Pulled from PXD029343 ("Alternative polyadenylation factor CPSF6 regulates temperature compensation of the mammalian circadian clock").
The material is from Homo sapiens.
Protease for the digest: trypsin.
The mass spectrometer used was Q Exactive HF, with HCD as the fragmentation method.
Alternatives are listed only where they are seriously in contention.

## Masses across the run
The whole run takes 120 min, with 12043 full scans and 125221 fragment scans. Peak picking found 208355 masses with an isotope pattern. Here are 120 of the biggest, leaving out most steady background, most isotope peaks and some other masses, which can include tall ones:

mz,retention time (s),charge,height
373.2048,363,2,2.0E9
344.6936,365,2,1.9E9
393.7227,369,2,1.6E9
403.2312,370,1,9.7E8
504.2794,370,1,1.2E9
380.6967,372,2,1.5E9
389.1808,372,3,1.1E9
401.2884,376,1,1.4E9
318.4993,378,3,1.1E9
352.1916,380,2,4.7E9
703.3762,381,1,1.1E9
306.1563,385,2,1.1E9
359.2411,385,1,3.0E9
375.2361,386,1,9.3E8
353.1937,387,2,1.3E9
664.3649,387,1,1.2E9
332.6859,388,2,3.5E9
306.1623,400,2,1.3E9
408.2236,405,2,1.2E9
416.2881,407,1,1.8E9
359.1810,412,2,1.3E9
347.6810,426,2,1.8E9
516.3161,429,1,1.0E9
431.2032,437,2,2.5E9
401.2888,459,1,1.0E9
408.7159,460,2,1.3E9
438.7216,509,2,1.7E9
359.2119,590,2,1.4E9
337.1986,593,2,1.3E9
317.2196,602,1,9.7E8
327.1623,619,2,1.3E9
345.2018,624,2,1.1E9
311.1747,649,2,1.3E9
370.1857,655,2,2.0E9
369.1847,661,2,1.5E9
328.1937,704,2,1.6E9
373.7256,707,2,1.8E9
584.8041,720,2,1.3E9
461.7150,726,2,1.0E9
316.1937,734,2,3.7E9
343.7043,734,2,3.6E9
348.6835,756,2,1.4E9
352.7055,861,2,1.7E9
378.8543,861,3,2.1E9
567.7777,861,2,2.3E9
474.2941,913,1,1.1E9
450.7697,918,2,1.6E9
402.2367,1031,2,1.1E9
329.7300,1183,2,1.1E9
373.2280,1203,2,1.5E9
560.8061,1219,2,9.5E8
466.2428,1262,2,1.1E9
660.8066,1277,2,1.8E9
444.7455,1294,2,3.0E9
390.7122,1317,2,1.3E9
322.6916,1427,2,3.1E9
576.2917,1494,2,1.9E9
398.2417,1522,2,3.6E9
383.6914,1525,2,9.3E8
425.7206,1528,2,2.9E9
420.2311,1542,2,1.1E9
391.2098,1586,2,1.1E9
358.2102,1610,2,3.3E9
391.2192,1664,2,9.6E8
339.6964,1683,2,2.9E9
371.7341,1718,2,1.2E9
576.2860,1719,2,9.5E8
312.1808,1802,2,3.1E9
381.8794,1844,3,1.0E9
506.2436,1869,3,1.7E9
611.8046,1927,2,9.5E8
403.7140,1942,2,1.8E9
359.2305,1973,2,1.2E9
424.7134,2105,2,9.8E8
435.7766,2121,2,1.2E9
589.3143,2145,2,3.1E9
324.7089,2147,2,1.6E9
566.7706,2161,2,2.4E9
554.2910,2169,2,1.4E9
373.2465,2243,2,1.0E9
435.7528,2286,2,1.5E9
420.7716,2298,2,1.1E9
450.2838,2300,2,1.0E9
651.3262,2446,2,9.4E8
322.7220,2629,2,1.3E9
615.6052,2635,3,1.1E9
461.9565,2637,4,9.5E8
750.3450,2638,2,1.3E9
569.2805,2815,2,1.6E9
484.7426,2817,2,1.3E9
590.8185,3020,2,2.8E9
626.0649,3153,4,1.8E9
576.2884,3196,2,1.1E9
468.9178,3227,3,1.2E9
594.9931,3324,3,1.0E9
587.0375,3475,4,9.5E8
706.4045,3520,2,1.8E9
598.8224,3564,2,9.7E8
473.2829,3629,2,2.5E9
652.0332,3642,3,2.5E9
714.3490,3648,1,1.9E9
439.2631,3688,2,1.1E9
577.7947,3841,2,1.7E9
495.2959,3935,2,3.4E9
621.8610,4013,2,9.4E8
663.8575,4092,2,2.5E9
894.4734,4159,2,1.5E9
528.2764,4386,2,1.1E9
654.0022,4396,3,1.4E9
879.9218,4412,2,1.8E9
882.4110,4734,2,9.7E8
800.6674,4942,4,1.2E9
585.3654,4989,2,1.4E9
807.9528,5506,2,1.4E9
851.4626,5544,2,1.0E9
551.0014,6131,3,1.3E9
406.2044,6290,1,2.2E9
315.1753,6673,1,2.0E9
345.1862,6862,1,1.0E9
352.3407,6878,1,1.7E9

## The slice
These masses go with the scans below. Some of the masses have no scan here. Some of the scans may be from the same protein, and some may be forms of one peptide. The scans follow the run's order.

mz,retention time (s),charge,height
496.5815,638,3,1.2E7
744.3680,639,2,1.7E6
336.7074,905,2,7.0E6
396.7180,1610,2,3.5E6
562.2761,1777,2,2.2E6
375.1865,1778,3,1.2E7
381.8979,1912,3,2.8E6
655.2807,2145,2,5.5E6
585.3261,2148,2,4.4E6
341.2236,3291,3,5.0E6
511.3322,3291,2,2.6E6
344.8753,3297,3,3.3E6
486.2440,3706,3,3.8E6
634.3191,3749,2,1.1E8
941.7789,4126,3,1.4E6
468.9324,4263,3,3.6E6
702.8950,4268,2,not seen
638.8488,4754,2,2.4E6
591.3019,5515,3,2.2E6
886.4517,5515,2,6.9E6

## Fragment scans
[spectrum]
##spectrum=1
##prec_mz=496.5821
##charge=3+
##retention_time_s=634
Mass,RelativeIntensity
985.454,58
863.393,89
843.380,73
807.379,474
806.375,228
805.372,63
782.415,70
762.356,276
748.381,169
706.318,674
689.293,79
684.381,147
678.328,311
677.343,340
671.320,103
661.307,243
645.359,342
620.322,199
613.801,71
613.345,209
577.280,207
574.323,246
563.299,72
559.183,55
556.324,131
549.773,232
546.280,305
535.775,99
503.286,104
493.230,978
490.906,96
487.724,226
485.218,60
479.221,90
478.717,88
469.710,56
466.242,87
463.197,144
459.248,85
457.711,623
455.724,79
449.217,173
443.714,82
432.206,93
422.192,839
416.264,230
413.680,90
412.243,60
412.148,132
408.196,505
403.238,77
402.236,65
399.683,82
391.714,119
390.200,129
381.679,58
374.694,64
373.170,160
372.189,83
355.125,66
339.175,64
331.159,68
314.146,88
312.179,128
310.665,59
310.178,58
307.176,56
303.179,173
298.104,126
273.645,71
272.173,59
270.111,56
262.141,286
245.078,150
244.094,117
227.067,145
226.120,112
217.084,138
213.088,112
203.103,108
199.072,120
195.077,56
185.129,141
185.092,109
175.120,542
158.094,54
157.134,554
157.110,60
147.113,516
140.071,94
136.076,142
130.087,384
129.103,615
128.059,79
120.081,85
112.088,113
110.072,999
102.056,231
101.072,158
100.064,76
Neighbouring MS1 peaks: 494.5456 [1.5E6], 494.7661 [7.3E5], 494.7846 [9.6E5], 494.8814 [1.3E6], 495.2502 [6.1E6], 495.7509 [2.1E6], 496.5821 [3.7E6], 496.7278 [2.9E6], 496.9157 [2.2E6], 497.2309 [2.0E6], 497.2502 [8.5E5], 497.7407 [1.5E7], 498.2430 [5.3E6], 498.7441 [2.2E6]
Annotated peaks: 147.113 is y1+ +K; 262.141 is y2+ +D; 390.200 is y3+ +Q; 503.286 is y4+ +I; 574.323 is y5+ +A; 645.359 is y6+ +A; 782.415 is y7+ +H; 391.714 is y7++; 449.217 is b3+ +RYE; 577.280 is b4+ +Q; 706.318 is b5+ +E; 843.380 is b6+ +H; 422.192 is b6++; 457.711 is b7++ +A; 985.454 is b8+ +A; 493.230 is b8++; 549.773 is b9++ +I; 613.801 is b10++ +Q; 671.320 is b11++ +D; 129.103 is y1-H2O+; 130.087 is y1-NH3+; 372.189 is y3-H2O+; 373.170 is y3-NH3+; 689.293 is b5-NH3+; 413.680 is b6-NH3++; 678.328 is a5+; 490.906 is parent-NH3+++; 157.134 is int(AI-CO); 185.129 is int(AI); 244.094 is int(QD); 101.072 is imm Q; 102.056 is imm E; 110.072 is imm H; 112.088 is imm R-NH3; 136.076 is imm Y
Top candidate: RYEQEHAAIQDK 0.99
From: MICOS complex subunit MIC25 (CHCHD6, Q9BRQ6)
Likely also present: ETTDSFHR (2+, m/z 496.73): 175.120 is y1+; 312.179 is y2+; 459.248 is y3+; 546.280 is y4+; 661.307 is y5+; 762.356 is y6+

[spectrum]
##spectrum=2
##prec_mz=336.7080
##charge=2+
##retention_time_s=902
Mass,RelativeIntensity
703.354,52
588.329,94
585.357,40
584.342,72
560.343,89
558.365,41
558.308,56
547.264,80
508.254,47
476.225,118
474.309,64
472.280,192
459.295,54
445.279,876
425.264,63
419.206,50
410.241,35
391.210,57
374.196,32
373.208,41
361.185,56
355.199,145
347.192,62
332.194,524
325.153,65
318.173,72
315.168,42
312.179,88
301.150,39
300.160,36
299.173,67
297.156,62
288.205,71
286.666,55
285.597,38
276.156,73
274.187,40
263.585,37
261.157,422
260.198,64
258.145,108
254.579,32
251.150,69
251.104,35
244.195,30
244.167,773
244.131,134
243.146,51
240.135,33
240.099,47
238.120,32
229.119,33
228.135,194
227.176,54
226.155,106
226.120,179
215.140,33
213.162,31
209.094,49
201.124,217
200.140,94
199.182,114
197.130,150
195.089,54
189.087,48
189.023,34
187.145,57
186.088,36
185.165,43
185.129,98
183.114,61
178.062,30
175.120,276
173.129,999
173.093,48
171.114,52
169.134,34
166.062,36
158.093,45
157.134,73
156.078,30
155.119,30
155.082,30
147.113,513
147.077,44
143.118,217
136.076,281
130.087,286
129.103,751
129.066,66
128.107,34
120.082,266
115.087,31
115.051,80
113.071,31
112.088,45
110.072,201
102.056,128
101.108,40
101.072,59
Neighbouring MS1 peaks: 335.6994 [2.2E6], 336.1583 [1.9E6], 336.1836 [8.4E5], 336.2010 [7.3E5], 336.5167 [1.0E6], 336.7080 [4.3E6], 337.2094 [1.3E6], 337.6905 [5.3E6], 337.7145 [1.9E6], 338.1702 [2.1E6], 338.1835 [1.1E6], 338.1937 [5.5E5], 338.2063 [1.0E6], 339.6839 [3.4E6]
Annotated peaks: 147.113 is y1+ +K; 261.157 is y2+ +N; 332.194 is y3+ +A; 445.279 is y4+ +L; 558.365 is y5+ +I; 115.051 is b2+ +GG; 228.135 is b3+ +I; 129.103 is y1-H2O+; 130.087 is y1-NH3+; 243.146 is y2-H2O+; 244.131 is y2-NH3+; 315.168 is y3-NH3+; 200.140 is a3+; 299.173 is int(LAN); 101.108 is imm K
Top candidate: GGILANK 0.95
From: Prolyl endopeptidase (PREP, P48147)

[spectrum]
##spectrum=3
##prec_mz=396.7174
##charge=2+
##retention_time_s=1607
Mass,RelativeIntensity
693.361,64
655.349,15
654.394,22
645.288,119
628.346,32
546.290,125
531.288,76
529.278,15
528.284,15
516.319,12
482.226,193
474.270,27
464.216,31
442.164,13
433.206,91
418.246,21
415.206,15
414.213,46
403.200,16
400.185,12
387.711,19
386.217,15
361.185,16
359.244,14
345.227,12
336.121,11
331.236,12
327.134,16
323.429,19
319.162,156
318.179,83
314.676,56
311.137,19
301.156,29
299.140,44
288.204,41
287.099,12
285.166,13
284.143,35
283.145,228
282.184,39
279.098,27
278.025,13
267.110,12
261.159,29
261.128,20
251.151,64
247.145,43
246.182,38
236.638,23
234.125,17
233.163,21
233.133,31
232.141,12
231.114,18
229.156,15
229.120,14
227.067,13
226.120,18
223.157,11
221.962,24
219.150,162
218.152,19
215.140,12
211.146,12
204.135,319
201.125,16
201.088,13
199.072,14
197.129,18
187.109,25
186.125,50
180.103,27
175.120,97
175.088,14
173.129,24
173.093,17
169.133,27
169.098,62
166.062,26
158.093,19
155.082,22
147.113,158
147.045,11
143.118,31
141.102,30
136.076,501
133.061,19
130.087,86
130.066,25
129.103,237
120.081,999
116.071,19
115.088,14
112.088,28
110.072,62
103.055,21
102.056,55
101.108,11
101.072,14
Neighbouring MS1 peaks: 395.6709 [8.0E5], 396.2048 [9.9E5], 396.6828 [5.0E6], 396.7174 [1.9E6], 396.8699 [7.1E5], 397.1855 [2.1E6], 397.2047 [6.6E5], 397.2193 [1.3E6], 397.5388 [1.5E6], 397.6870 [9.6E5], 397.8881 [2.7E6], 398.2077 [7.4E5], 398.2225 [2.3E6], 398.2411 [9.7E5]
Annotated peaks: 147.113 is y1+ +K; 204.135 is y2+ +G; 319.162 is y3+ +D; 546.290 is y5+ +NL; 693.361 is y6+ +F; 247.145 is b2+ +VF; 361.185 is b3+ +N; 474.270 is b4+ +L; 129.103 is y1-H2O+; 130.087 is y1-NH3+; 186.125 is y2-H2O+; 187.109 is y2-NH3+; 528.284 is y5-H2O+; 219.150 is a2+; 387.711 is parent-H2O++; 400.185 is int(NLDG); 101.108 is imm K; 120.081 is imm F
Top candidate: VFNLDGK 0.99
From: tRNA (guanine(37)-N(1))-methyltransferase (TRMT5, Q32P41)

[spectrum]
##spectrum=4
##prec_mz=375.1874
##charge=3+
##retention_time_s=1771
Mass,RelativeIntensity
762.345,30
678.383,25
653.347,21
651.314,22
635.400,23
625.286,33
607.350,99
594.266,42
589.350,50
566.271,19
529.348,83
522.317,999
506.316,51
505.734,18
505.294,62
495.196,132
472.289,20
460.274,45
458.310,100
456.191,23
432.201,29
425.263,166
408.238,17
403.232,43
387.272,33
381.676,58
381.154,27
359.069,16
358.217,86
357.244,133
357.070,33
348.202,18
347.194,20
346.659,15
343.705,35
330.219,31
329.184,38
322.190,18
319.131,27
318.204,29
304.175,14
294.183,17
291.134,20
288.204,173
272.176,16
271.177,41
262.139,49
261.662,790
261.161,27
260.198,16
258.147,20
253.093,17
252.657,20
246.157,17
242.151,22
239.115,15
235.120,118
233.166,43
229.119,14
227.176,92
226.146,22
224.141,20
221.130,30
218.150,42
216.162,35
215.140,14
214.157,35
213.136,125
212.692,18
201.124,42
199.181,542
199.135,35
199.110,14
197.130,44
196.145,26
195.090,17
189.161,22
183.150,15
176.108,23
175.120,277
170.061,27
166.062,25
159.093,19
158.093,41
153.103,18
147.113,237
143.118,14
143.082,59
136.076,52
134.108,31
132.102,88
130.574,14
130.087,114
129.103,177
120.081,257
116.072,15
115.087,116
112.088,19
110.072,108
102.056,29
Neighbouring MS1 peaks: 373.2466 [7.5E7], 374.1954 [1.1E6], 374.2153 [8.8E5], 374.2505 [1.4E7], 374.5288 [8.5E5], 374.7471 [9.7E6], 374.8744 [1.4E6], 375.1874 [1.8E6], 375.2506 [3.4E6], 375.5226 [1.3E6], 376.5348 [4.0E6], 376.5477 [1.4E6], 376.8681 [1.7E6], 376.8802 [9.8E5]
Annotated peaks: 147.113 is y1+ +K; 625.286 is y5+; 762.345 is y6+ +H; 381.676 is y6++; 432.201 is y7++ +T; 505.734 is y8++ +F; 261.161 is b2+ +IF; 129.103 is y1-H2O+; 130.087 is y1-NH3+; 258.147 is y2-H2O+; 233.166 is a2+; 102.056 is imm E; 110.072 is imm H; 120.081 is imm F
Top candidate: IFTHDSFEK 0.90
From: tRNA (guanine(37)-N(1))-methyltransferase (TRMT5, Q32P41)

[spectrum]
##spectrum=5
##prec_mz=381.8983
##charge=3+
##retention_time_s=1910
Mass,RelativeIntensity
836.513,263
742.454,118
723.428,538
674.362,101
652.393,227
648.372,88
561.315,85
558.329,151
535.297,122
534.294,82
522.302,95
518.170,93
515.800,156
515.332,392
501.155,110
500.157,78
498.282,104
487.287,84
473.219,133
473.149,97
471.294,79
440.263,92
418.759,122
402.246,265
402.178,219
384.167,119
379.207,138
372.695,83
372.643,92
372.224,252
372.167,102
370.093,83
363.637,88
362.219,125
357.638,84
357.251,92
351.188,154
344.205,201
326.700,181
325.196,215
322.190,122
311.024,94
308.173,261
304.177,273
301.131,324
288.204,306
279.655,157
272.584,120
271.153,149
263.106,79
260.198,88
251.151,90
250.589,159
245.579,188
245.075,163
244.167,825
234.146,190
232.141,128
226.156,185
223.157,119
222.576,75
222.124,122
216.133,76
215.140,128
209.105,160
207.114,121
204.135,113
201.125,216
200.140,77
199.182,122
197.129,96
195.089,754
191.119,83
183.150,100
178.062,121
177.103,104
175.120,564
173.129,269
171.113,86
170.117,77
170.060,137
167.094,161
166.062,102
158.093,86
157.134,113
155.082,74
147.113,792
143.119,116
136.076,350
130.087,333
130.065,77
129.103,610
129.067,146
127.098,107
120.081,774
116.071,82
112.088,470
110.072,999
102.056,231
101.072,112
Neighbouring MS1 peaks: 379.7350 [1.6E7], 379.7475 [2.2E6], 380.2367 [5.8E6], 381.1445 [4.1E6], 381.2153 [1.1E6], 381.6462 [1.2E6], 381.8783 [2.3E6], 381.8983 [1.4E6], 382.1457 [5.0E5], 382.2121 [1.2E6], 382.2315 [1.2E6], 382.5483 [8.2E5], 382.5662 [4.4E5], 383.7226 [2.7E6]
Annotated peaks: 175.120 is y1+ +R; 288.204 is y2+ +L; 402.246 is y3+ +N; 515.332 is y4+ +L; 652.393 is y5+ +H; 326.700 is y5++; 723.428 is y6+ +A; 362.219 is y6++; 836.513 is y7+ +I; 418.759 is y7++; 487.287 is y8++ +H; 325.196 is y8+++; 515.800 is y9++ +G; 344.205 is y9+++; 171.113 is b2+ +IG; 308.173 is b3+ +H; 158.093 is y1-NH3+; 143.119 is a2+; 322.190 is int(HIA); 379.207 is int(GHIA); 110.072 is imm H; 112.088 is imm R-NH3
Top candidate: IGHIAHLNLR 0.99
From: tRNA (guanine(37)-N(1))-methyltransferase (TRMT5, Q32P41)

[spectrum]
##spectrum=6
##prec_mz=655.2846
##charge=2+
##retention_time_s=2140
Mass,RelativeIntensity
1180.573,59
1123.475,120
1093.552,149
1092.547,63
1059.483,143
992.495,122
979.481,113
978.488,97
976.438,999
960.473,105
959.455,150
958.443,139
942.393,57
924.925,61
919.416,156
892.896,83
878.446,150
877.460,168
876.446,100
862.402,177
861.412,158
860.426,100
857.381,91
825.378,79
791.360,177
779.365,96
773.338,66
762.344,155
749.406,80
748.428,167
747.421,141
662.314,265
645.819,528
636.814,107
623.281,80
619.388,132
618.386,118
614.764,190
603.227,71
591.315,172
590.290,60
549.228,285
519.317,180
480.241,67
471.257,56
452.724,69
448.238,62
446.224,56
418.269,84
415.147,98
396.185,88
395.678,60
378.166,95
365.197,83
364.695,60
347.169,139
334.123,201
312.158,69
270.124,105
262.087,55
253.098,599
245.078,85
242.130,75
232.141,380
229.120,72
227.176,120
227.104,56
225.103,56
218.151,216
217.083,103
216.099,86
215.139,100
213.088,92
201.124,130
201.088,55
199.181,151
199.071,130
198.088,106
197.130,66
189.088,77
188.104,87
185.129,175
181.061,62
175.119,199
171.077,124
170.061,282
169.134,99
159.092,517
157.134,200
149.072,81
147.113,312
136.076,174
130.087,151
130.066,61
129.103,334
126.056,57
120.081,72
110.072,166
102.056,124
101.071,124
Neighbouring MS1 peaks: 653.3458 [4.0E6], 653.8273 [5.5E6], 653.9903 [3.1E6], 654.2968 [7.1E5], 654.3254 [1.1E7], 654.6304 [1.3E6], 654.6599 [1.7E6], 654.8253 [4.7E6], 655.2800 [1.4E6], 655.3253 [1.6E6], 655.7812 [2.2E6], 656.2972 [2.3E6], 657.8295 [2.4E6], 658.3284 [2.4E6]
Annotated peaks: 175.119 is y1+ +R; 232.141 is y2+ +G; 347.169 is y3+ +D; 549.228 is y5+ +SD; 662.314 is y6+ +L; 791.360 is y7+ +E; 396.185 is y7++; 862.402 is y8+ +A; 919.416 is y9+ +G; 976.438 is y10+ +G; 1123.475 is y11+ +M(+15.99); 334.123 is b2+ +WM(+15.99); 270.124 is b2-CH4SO+; 623.281 is parent-CH4SO++; 262.087 is int(M(+15.99)GG); 102.056 is imm E; 159.092 is imm W
Top candidate: WM(+15.99)GGAELSDDGR 0.99
From: Prolyl endopeptidase (PREP, P48147)
Likely also present: QSTDEEVTSLAK (2+, m/z 654.32): 147.113 is y1+; 216.099 is b2+; 218.151 is y2+; 418.269 is y4+; 519.317 is y5+; 618.386 is y6+; 1092.547 is y10+

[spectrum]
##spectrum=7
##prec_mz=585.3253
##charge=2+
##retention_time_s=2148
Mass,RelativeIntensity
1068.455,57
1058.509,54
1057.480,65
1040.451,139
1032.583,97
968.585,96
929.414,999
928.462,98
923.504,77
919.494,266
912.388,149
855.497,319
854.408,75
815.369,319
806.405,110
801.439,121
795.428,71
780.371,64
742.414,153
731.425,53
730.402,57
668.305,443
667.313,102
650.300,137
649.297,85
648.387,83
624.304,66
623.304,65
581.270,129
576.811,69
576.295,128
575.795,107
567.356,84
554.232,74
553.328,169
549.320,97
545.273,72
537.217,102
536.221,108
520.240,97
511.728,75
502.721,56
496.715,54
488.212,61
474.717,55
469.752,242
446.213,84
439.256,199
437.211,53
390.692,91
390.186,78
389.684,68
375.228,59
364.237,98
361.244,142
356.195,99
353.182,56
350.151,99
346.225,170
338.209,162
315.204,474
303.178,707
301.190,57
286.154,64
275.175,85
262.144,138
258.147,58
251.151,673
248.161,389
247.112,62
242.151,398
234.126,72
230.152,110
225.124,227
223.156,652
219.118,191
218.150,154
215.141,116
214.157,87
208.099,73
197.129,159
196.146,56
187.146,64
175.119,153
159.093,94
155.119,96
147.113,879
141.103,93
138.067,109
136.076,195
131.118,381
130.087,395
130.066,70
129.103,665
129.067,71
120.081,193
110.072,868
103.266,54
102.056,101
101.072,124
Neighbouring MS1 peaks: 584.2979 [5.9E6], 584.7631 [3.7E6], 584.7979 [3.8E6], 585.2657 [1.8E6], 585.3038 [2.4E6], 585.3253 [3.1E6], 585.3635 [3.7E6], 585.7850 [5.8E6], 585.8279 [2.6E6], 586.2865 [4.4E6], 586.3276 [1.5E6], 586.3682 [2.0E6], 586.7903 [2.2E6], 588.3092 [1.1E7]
Annotated peaks: 147.113 is y1+ +K; 262.144 is y2+ +D; 375.228 is y3+ +I; 806.405 is y7+; 919.494 is y8+ +I; 1032.583 is y9+ +L; 251.151 is b2+ +HL; 364.237 is b3+ +I; 549.320 is b5+ +GQ; 648.387 is b6+ +V; 795.428 is b7+ +M(+15.99); 129.103 is y1-H2O+; 130.087 is y1-NH3+; 742.414 is y7-CH4SO+; 855.497 is y8-CH4SO+; 968.585 is y9-CH4SO+; 346.225 is b3-H2O+; 731.425 is b7-CH4SO+; 223.156 is a2+; 553.328 is parent-CH4SO++; 576.811 is parent-NH3++; 101.072 is imm Q; 110.072 is imm H
Top candidate: HLIGQVM(+15.99)IDK 0.99
From: tRNA (guanine(37)-N(1))-methyltransferase (TRMT5, Q32P41)
Likely also present: LQNFSYDQR (2+, m/z 585.79): 175.119 is y1+; 242.151 is b2+; 303.178 is y2+; 356.195 is b3+; 581.270 is y4+; 668.305 is y5+; 815.369 is y6+; 929.414 is y7+; 1057.480 is y8+

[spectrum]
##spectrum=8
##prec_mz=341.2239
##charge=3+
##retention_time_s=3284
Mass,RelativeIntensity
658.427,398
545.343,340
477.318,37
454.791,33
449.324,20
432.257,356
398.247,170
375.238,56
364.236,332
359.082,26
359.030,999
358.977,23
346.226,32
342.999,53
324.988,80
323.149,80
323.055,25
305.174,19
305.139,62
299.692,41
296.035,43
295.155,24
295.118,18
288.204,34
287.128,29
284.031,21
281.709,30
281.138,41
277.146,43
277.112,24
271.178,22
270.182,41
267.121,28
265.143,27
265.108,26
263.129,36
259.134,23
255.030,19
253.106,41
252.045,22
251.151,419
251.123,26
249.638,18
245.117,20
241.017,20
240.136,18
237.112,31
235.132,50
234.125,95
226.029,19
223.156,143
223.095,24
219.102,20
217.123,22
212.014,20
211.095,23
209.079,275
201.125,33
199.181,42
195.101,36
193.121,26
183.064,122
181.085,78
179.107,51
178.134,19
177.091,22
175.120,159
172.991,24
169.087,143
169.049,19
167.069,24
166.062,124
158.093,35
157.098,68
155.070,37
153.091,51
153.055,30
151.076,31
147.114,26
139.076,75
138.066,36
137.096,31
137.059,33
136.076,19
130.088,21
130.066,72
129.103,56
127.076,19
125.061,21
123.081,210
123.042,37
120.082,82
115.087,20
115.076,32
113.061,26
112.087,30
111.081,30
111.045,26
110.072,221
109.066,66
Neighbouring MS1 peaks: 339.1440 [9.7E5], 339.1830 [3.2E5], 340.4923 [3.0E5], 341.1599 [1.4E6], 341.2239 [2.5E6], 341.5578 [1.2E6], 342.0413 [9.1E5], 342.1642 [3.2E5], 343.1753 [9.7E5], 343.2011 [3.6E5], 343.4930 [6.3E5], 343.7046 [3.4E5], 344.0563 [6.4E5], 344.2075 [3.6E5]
Annotated peaks: 175.120 is y1+ +R; 288.204 is y2+ +I; 375.238 is y3+ +S; 432.257 is y4+ +G; 545.343 is y5+ +L; 658.427 is y6+ +I; 398.247 is y7++ +H; 454.791 is y8++ +L; 364.236 is b3+ +ILH; 477.318 is b4+ +I; 158.093 is y1-NH3+; 271.178 is y2-NH3+; 346.226 is b3-H2O+; 199.181 is a2+; 449.324 is a4+; 110.072 is imm H; 112.087 is imm R-NH3
Top candidate: ILHILGSIR 0.99
From: Actin-related protein 10 (ACTR10, Q9NZ32)

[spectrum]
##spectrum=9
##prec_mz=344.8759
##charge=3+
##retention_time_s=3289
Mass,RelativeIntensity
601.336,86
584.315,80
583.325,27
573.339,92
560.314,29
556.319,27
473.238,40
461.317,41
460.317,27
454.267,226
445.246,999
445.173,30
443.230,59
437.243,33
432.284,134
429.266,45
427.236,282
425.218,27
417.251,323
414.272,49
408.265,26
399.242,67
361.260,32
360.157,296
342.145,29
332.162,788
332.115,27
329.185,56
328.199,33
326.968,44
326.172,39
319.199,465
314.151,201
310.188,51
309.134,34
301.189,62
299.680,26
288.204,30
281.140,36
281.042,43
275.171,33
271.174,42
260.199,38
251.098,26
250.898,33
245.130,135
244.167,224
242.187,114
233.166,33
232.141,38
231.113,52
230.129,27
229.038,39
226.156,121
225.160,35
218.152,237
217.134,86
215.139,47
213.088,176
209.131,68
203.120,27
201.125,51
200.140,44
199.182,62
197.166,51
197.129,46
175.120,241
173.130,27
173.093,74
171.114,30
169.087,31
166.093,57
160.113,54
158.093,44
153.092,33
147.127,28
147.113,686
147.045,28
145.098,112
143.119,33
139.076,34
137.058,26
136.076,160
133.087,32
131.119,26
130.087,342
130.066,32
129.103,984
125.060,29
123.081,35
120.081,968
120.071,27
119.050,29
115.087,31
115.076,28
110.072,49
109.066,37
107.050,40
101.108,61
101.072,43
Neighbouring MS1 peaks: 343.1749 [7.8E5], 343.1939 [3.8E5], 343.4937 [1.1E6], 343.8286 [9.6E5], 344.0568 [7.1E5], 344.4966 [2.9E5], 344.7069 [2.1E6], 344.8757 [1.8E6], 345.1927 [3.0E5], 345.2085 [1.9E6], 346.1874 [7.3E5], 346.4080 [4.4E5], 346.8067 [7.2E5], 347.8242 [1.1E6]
Annotated peaks: 147.113 is y1+ +K; 218.152 is y2+ +A; 319.199 is y3+ +T; 432.284 is y4+ +L; 242.187 is b2+ +KL; 454.267 is b4+ +PD; 601.336 is b5+ +F; 129.103 is y1-H2O+; 130.087 is y1-NH3+; 200.140 is y2-H2O+; 201.125 is y2-NH3+; 301.189 is y3-H2O+; 414.272 is y4-H2O+; 225.160 is b2-NH3+; 437.243 is b4-NH3+; 583.325 is b5-H2O+; 584.315 is b5-NH3+; 101.108 is a1+; 573.339 is a5+; 326.172 is int(LPD); 360.157 is int(PDF); 473.238 is int(LPDF); 120.081 is imm F
Top candidate: KLPDFLTAK 0.99
From: Apoptosis inhibitor 5 (API5, Q9BZZ5)

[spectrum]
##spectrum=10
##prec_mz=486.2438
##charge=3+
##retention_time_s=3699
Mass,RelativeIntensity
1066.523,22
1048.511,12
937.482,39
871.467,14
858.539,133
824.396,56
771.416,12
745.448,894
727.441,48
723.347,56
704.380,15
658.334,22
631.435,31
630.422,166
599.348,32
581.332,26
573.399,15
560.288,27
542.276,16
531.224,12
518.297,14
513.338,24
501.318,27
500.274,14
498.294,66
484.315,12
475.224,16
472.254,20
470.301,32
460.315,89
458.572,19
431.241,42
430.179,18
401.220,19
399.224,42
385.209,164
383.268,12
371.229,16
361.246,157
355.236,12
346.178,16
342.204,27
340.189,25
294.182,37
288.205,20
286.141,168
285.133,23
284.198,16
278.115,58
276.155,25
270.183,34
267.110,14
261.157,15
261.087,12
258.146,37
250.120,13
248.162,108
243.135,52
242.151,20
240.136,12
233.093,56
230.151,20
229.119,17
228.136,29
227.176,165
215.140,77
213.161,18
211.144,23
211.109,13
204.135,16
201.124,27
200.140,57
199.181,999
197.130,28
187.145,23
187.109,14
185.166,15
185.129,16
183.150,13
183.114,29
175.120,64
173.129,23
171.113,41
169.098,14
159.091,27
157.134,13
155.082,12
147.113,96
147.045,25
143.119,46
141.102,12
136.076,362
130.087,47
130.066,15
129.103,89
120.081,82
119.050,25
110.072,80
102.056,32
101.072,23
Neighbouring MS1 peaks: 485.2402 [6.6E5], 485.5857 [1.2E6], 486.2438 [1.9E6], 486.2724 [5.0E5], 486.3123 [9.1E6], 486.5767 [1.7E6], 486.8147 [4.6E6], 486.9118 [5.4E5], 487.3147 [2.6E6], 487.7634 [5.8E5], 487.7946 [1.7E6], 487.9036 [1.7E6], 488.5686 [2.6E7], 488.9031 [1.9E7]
Annotated peaks: 147.113 is y1+ +K; 294.182 is y2+ +F; 431.241 is y3+ +H; 560.288 is y4+ +E; 723.347 is y5+ +Y; 824.396 is y6+ +T; 937.482 is y7+ +L; 1066.523 is y8+ +E; 278.115 is b2+ +YN; 129.103 is y1-H2O+; 130.087 is y1-NH3+; 542.276 is y4-H2O+; 1048.511 is y8-H2O+; 261.087 is b2-NH3+; 250.120 is a2+; 102.056 is imm E; 110.072 is imm H; 120.081 is imm F; 136.076 is imm Y
Top candidate: YNLELTYEHFK 0.99
From: tRNA (guanine(37)-N(1))-methyltransferase (TRMT5, Q32P41)

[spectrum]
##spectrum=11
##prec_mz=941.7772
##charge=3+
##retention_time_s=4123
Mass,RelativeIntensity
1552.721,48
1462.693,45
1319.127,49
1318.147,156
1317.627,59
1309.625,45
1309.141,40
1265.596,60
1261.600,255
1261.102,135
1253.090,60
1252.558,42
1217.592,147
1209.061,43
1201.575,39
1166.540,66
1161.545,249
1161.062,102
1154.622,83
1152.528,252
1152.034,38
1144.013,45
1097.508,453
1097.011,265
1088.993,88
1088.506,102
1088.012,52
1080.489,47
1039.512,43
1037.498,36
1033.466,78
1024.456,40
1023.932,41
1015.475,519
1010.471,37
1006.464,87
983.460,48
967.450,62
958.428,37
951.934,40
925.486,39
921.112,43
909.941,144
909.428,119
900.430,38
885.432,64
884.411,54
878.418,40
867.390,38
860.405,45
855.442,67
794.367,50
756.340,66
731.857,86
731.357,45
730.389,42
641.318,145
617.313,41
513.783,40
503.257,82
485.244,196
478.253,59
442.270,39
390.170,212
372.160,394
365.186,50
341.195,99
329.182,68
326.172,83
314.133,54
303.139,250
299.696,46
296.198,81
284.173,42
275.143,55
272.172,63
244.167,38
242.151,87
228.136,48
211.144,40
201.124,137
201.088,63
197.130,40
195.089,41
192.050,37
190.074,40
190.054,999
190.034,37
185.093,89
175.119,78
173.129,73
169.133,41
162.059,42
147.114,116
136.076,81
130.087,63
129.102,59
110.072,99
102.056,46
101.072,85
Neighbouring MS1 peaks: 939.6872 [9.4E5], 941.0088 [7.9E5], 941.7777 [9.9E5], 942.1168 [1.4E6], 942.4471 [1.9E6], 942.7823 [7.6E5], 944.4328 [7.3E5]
Annotated peaks: 147.114 is y1+ +K; 284.173 is y2+ +H; 341.195 is y3+ +G; 478.253 is y4+ +H; 641.318 is y5+ +Y; 756.340 is y6+ +D; 884.411 is y7+ +Q; 983.460 is y8+ +V; 909.428 is y15++; 1015.475 is y17++ +PD; 1097.011 is y18++ +Y; 1217.592 is y20++ +LQ; 1261.102 is y21++ +S; 1317.627 is y22++ +L; 190.054 is b1+ +(+42.01)-M(+15.99); 303.139 is b2+ +L; 390.170 is b3+ +S; 503.257 is b4+ +L; 794.367 is b6+ +QY; 1006.464 is b8+ +PD; 129.102 is y1-H2O+; 130.087 is y1-NH3+; 867.390 is y7-NH3+; 1037.498 is y9-NH3+; 900.430 is y15-H2O++; 958.428 is y16-NH3++; 1088.012 is y18-H2O++; 1152.034 is y19-H2O++; 1152.528 is y19-NH3++; 1209.061 is y20-NH3++; 1252.558 is y21-NH3++; 1309.141 is y22-NH3++; 326.172 is b3-CH4SO+; 372.160 is b3-H2O+; 485.244 is b4-H2O+; 1088.506 is b9-NH3+; 162.059 is a1+; 275.143 is a2+; 173.129 is int(LS-CO); 195.089 is int(HG); 201.124 is int(LS); 228.136 is int(VQ); 242.151 is int(LQ); 329.182 is int(SLQ); 442.270 is int(LSLQ); 101.072 is imm Q; 102.056 is imm E; 110.072 is imm H; 136.076 is imm Y; 1097.508 is y18++ isotope; 1261.600 is y21++ isotope
Top candidate: (+42.01)-M(+15.99)LSLQYPDVYRDETAVQDYHGHK 0.99
From: Prolyl endopeptidase (PREP, P48147)

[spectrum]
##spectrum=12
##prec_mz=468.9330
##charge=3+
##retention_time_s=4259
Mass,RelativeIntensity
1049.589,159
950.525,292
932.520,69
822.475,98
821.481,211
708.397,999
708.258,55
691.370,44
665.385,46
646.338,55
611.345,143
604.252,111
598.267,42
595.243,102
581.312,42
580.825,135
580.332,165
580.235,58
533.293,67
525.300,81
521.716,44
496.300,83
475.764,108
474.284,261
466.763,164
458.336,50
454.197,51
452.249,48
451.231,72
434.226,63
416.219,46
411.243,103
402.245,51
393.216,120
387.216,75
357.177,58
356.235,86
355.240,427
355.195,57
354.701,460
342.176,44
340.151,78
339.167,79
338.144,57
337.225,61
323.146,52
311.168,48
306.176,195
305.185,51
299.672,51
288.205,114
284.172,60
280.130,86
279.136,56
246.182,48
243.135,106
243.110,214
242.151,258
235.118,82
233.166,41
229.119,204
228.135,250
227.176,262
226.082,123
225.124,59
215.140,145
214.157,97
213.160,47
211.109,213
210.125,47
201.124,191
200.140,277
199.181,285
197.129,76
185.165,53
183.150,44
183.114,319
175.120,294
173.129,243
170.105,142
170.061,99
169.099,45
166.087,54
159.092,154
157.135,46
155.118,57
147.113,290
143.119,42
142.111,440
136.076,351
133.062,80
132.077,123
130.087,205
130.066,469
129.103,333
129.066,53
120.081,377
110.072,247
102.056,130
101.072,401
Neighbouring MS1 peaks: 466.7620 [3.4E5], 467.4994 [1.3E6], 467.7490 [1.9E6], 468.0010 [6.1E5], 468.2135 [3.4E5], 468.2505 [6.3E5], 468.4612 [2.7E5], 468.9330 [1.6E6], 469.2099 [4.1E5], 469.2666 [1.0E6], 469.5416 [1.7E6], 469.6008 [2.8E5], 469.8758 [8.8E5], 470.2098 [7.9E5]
Annotated peaks: 175.120 is y1+ +R; 288.205 is y2+ +L; 474.284 is y3+ +W; 611.345 is y4+ +H; 306.176 is y4++; 708.397 is y5+ +P; 354.701 is y5++; 821.481 is y6+ +L; 411.243 is y6++; 950.525 is y7+ +E; 475.764 is y7++; 1049.589 is y8+ +V; 525.300 is y8++; 228.135 is b2+ +LN; 691.370 is y5-NH3+; 932.520 is y7-H2O+; 466.763 is y7-H2O++; 210.125 is b2-H2O+; 211.109 is b2-NH3+; 339.167 is b3-NH3+; 200.140 is a2+; 342.176 is int(NQV); 357.177 is int(QVE); 101.072 is imm Q; 102.056 is imm E; 110.072 is imm H; 159.092 is imm W
Top candidate: LNQVELPHWLR 0.99
From: Phosphatidylserine decarboxylase proenzyme, mitochondrial (PISD, Q9UG56)

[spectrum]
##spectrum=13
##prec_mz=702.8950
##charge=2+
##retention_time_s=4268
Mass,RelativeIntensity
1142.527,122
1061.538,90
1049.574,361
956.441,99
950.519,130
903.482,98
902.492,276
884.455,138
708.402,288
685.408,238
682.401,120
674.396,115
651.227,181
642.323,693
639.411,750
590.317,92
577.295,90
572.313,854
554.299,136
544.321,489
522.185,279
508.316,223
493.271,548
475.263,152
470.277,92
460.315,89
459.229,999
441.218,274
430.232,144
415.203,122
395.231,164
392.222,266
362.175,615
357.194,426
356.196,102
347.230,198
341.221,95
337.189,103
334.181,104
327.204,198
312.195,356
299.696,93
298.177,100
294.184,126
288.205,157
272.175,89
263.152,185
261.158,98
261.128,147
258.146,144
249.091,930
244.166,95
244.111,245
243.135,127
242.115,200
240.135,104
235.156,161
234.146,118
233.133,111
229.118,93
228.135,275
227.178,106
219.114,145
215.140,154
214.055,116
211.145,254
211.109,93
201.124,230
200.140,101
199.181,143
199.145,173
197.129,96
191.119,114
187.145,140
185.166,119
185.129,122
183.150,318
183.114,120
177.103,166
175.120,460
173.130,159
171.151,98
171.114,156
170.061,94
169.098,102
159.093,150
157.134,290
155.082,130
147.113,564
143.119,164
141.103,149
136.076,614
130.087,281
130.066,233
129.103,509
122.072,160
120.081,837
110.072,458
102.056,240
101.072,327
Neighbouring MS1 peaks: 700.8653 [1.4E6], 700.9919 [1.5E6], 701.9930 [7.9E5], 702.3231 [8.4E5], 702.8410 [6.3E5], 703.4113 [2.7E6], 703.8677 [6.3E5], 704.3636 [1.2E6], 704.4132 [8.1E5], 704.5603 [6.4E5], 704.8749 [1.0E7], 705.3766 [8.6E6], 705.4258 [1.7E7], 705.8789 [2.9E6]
Same neutral mass as scan 12, at another charge and at about the same time. Recurring here: scan 12's b2+, y1+, y2+, y5+ and y7+.
Annotated peaks: 175.120 is y1+ +R; 288.205 is y2+ +L; 708.402 is y5+ +PHW; 950.519 is y7+ +EL; 228.135 is b2+ +LN; 356.196 is b3+ +Q; 211.109 is b2-NH3+; 200.140 is a2+; 101.072 is imm Q; 102.056 is imm E; 110.072 is imm H; 159.093 is imm W
Top candidate: LNQVELPHWLR 0.90
From: Phosphatidylserine decarboxylase proenzyme, mitochondrial (PISD, Q9UG56)

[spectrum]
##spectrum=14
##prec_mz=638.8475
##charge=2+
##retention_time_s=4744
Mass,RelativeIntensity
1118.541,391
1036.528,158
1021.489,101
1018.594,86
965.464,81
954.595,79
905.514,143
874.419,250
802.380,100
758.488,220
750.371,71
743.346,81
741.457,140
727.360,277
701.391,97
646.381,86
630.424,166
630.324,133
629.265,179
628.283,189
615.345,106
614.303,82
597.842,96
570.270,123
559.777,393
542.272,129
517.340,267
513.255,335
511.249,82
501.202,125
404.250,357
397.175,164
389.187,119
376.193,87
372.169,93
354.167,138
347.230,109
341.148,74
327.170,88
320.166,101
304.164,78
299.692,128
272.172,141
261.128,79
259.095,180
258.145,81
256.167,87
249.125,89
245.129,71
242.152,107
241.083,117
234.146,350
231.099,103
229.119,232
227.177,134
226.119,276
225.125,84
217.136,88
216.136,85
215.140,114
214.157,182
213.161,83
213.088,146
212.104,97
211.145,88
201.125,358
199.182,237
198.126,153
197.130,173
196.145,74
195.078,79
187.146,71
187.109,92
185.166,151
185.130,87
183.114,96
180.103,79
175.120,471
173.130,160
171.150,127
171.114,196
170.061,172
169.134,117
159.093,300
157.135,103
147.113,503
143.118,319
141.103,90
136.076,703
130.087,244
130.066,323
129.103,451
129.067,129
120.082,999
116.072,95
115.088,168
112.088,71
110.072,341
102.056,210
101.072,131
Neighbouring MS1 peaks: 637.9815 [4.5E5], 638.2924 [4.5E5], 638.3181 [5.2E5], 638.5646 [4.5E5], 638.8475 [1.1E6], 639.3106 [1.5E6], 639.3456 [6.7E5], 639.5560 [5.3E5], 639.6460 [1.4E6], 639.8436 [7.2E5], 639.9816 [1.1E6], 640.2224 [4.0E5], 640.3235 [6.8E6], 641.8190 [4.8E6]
Annotated peaks: 147.113 is y1+ +K; 234.146 is y2+ +S; 347.230 is y3+ +L; 404.250 is y4+ +G; 517.340 is y5+ +L; 630.424 is y6+ +L; 758.488 is y7+ +Q; 905.514 is y8+ +M(+15.99); 1018.594 is y9+ +L; 259.095 is b2+ +EE; 129.103 is y1-H2O+; 130.087 is y1-NH3+; 216.136 is y2-H2O+; 741.457 is y7-NH3+; 241.083 is b2-H2O+; 354.167 is b3-H2O+; 501.202 is b4-H2O+; 629.265 is b5-H2O+; 102.056 is a1+; 231.099 is a2+; 630.324 is parent-NH3++; 258.145 is int(GLS); 389.187 is int(LM(+15.99)Q); 101.072 is imm Q
Top candidate: EELM(+15.99)QLLGLSK 0.99
From: tRNA (guanine(37)-N(1))-methyltransferase (TRMT5, Q32P41)
Likely also present: IDPQTGWPFFVDHNSR (3+, m/z 639.31): 175.120 is y1+; 229.119 is b2+; 376.193 is y3+; 513.255 is y4+; 628.283 is y5+; 874.419 is y7+; 1021.489 is y8+; 1118.541 is y9+

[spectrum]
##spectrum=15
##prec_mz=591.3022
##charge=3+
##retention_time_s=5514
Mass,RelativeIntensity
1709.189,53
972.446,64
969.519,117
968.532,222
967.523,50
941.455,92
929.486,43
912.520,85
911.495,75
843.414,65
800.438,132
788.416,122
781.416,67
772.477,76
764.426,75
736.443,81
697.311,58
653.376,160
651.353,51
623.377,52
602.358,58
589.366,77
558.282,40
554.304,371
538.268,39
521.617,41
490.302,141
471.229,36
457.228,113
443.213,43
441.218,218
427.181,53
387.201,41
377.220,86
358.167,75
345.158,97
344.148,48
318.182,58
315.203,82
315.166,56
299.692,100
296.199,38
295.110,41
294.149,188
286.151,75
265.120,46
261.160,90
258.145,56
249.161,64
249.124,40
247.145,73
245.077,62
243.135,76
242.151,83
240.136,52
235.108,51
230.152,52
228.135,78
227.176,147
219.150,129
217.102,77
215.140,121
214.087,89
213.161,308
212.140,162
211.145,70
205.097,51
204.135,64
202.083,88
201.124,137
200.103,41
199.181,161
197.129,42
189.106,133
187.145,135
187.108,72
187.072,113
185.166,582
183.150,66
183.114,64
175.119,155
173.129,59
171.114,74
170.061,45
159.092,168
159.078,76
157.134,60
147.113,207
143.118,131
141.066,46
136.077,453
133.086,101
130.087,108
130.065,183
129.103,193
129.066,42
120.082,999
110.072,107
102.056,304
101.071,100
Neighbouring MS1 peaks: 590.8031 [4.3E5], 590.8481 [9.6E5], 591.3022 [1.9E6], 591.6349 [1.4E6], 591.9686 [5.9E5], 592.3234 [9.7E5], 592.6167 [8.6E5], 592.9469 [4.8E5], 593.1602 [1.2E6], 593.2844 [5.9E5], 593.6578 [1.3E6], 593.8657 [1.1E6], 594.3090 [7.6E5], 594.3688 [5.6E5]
Annotated peaks: 147.113 is y1+ +K; 294.149 is y2+ +M(+15.99); 441.218 is y3+ +F; 554.304 is y4+ +L; 653.376 is y5+ +V; 800.438 is y6+ +F; 929.486 is y7+ +E; 558.282 is y9++ +GE; 213.161 is b2+ +VL; 457.228 is b4+ +ED; 843.414 is b8+; 972.446 is b9+ +E; 129.103 is y1-H2O+; 130.087 is y1-NH3+; 230.152 is y2-CH4SO+; 377.220 is y3-CH4SO+; 490.302 is y4-CH4SO+; 736.443 is y6-CH4SO+; 185.166 is a2+; 240.136 is int(VTG-H2O); 258.145 is int(VTG); 344.148 is int(EDV); 102.056 is imm E; 120.082 is imm F
Top candidate: VLEDVTGEEFVLFM(+15.99)K 0.99
From: Apoptosis inhibitor 5 (API5, Q9BZZ5)

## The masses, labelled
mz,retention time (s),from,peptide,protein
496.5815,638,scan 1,RYEQEHAAIQDK,CHCHD6
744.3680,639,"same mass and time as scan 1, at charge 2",RYEQEHAAIQDK,CHCHD6
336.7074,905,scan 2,GGILANK,PREP
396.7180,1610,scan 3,VFNLDGK,TRMT5
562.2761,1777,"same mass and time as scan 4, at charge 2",IFTHDSFEK,TRMT5
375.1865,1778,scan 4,IFTHDSFEK,TRMT5
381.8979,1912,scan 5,IGHIAHLNLR,TRMT5
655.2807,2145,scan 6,WM(+15.99)GGAELSDDGR,PREP
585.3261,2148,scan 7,HLIGQVM(+15.99)IDK,TRMT5
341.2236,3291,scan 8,ILHILGSIR,ACTR10
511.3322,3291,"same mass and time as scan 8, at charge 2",ILHILGSIR,ACTR10
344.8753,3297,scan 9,KLPDFLTAK,API5
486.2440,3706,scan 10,YNLELTYEHFK,TRMT5
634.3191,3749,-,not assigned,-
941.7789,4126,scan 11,(+42.01)-M(+15.99)LSLQYPDVYRDETAVQDYHGHK,PREP
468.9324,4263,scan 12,LNQVELPHWLR,PISD
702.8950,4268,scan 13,LNQVELPHWLR,PISD
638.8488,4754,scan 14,EELM(+15.99)QLLGLSK,TRMT5
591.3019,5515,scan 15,VLEDVTGEEFVLFM(+15.99)K,API5
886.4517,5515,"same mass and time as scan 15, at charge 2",VLEDVTGEEFVLFM(+15.99)K,API5

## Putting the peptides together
- Scans 2, 6 and 11: 3 peptides of Prolyl endopeptidase (PREP, P48147). These scans cover residues 1-23, 234-245 and 517-523 of its 710 residues.
- Scans 3, 4, 5, 7, 10 and 14: 6 peptides of tRNA (guanine(37)-N(1))-methyltransferase (TRMT5, Q32P41). These scans cover residues 145-153, 171-181, 203-212, 220-229, 351-357 and 366-376 of its 509 residues.
- Scans 9 and 15: 2 peptides of Apoptosis inhibitor 5 (API5, Q9BZZ5). These scans cover residues 182-196 and 356-364 of its 524 residues.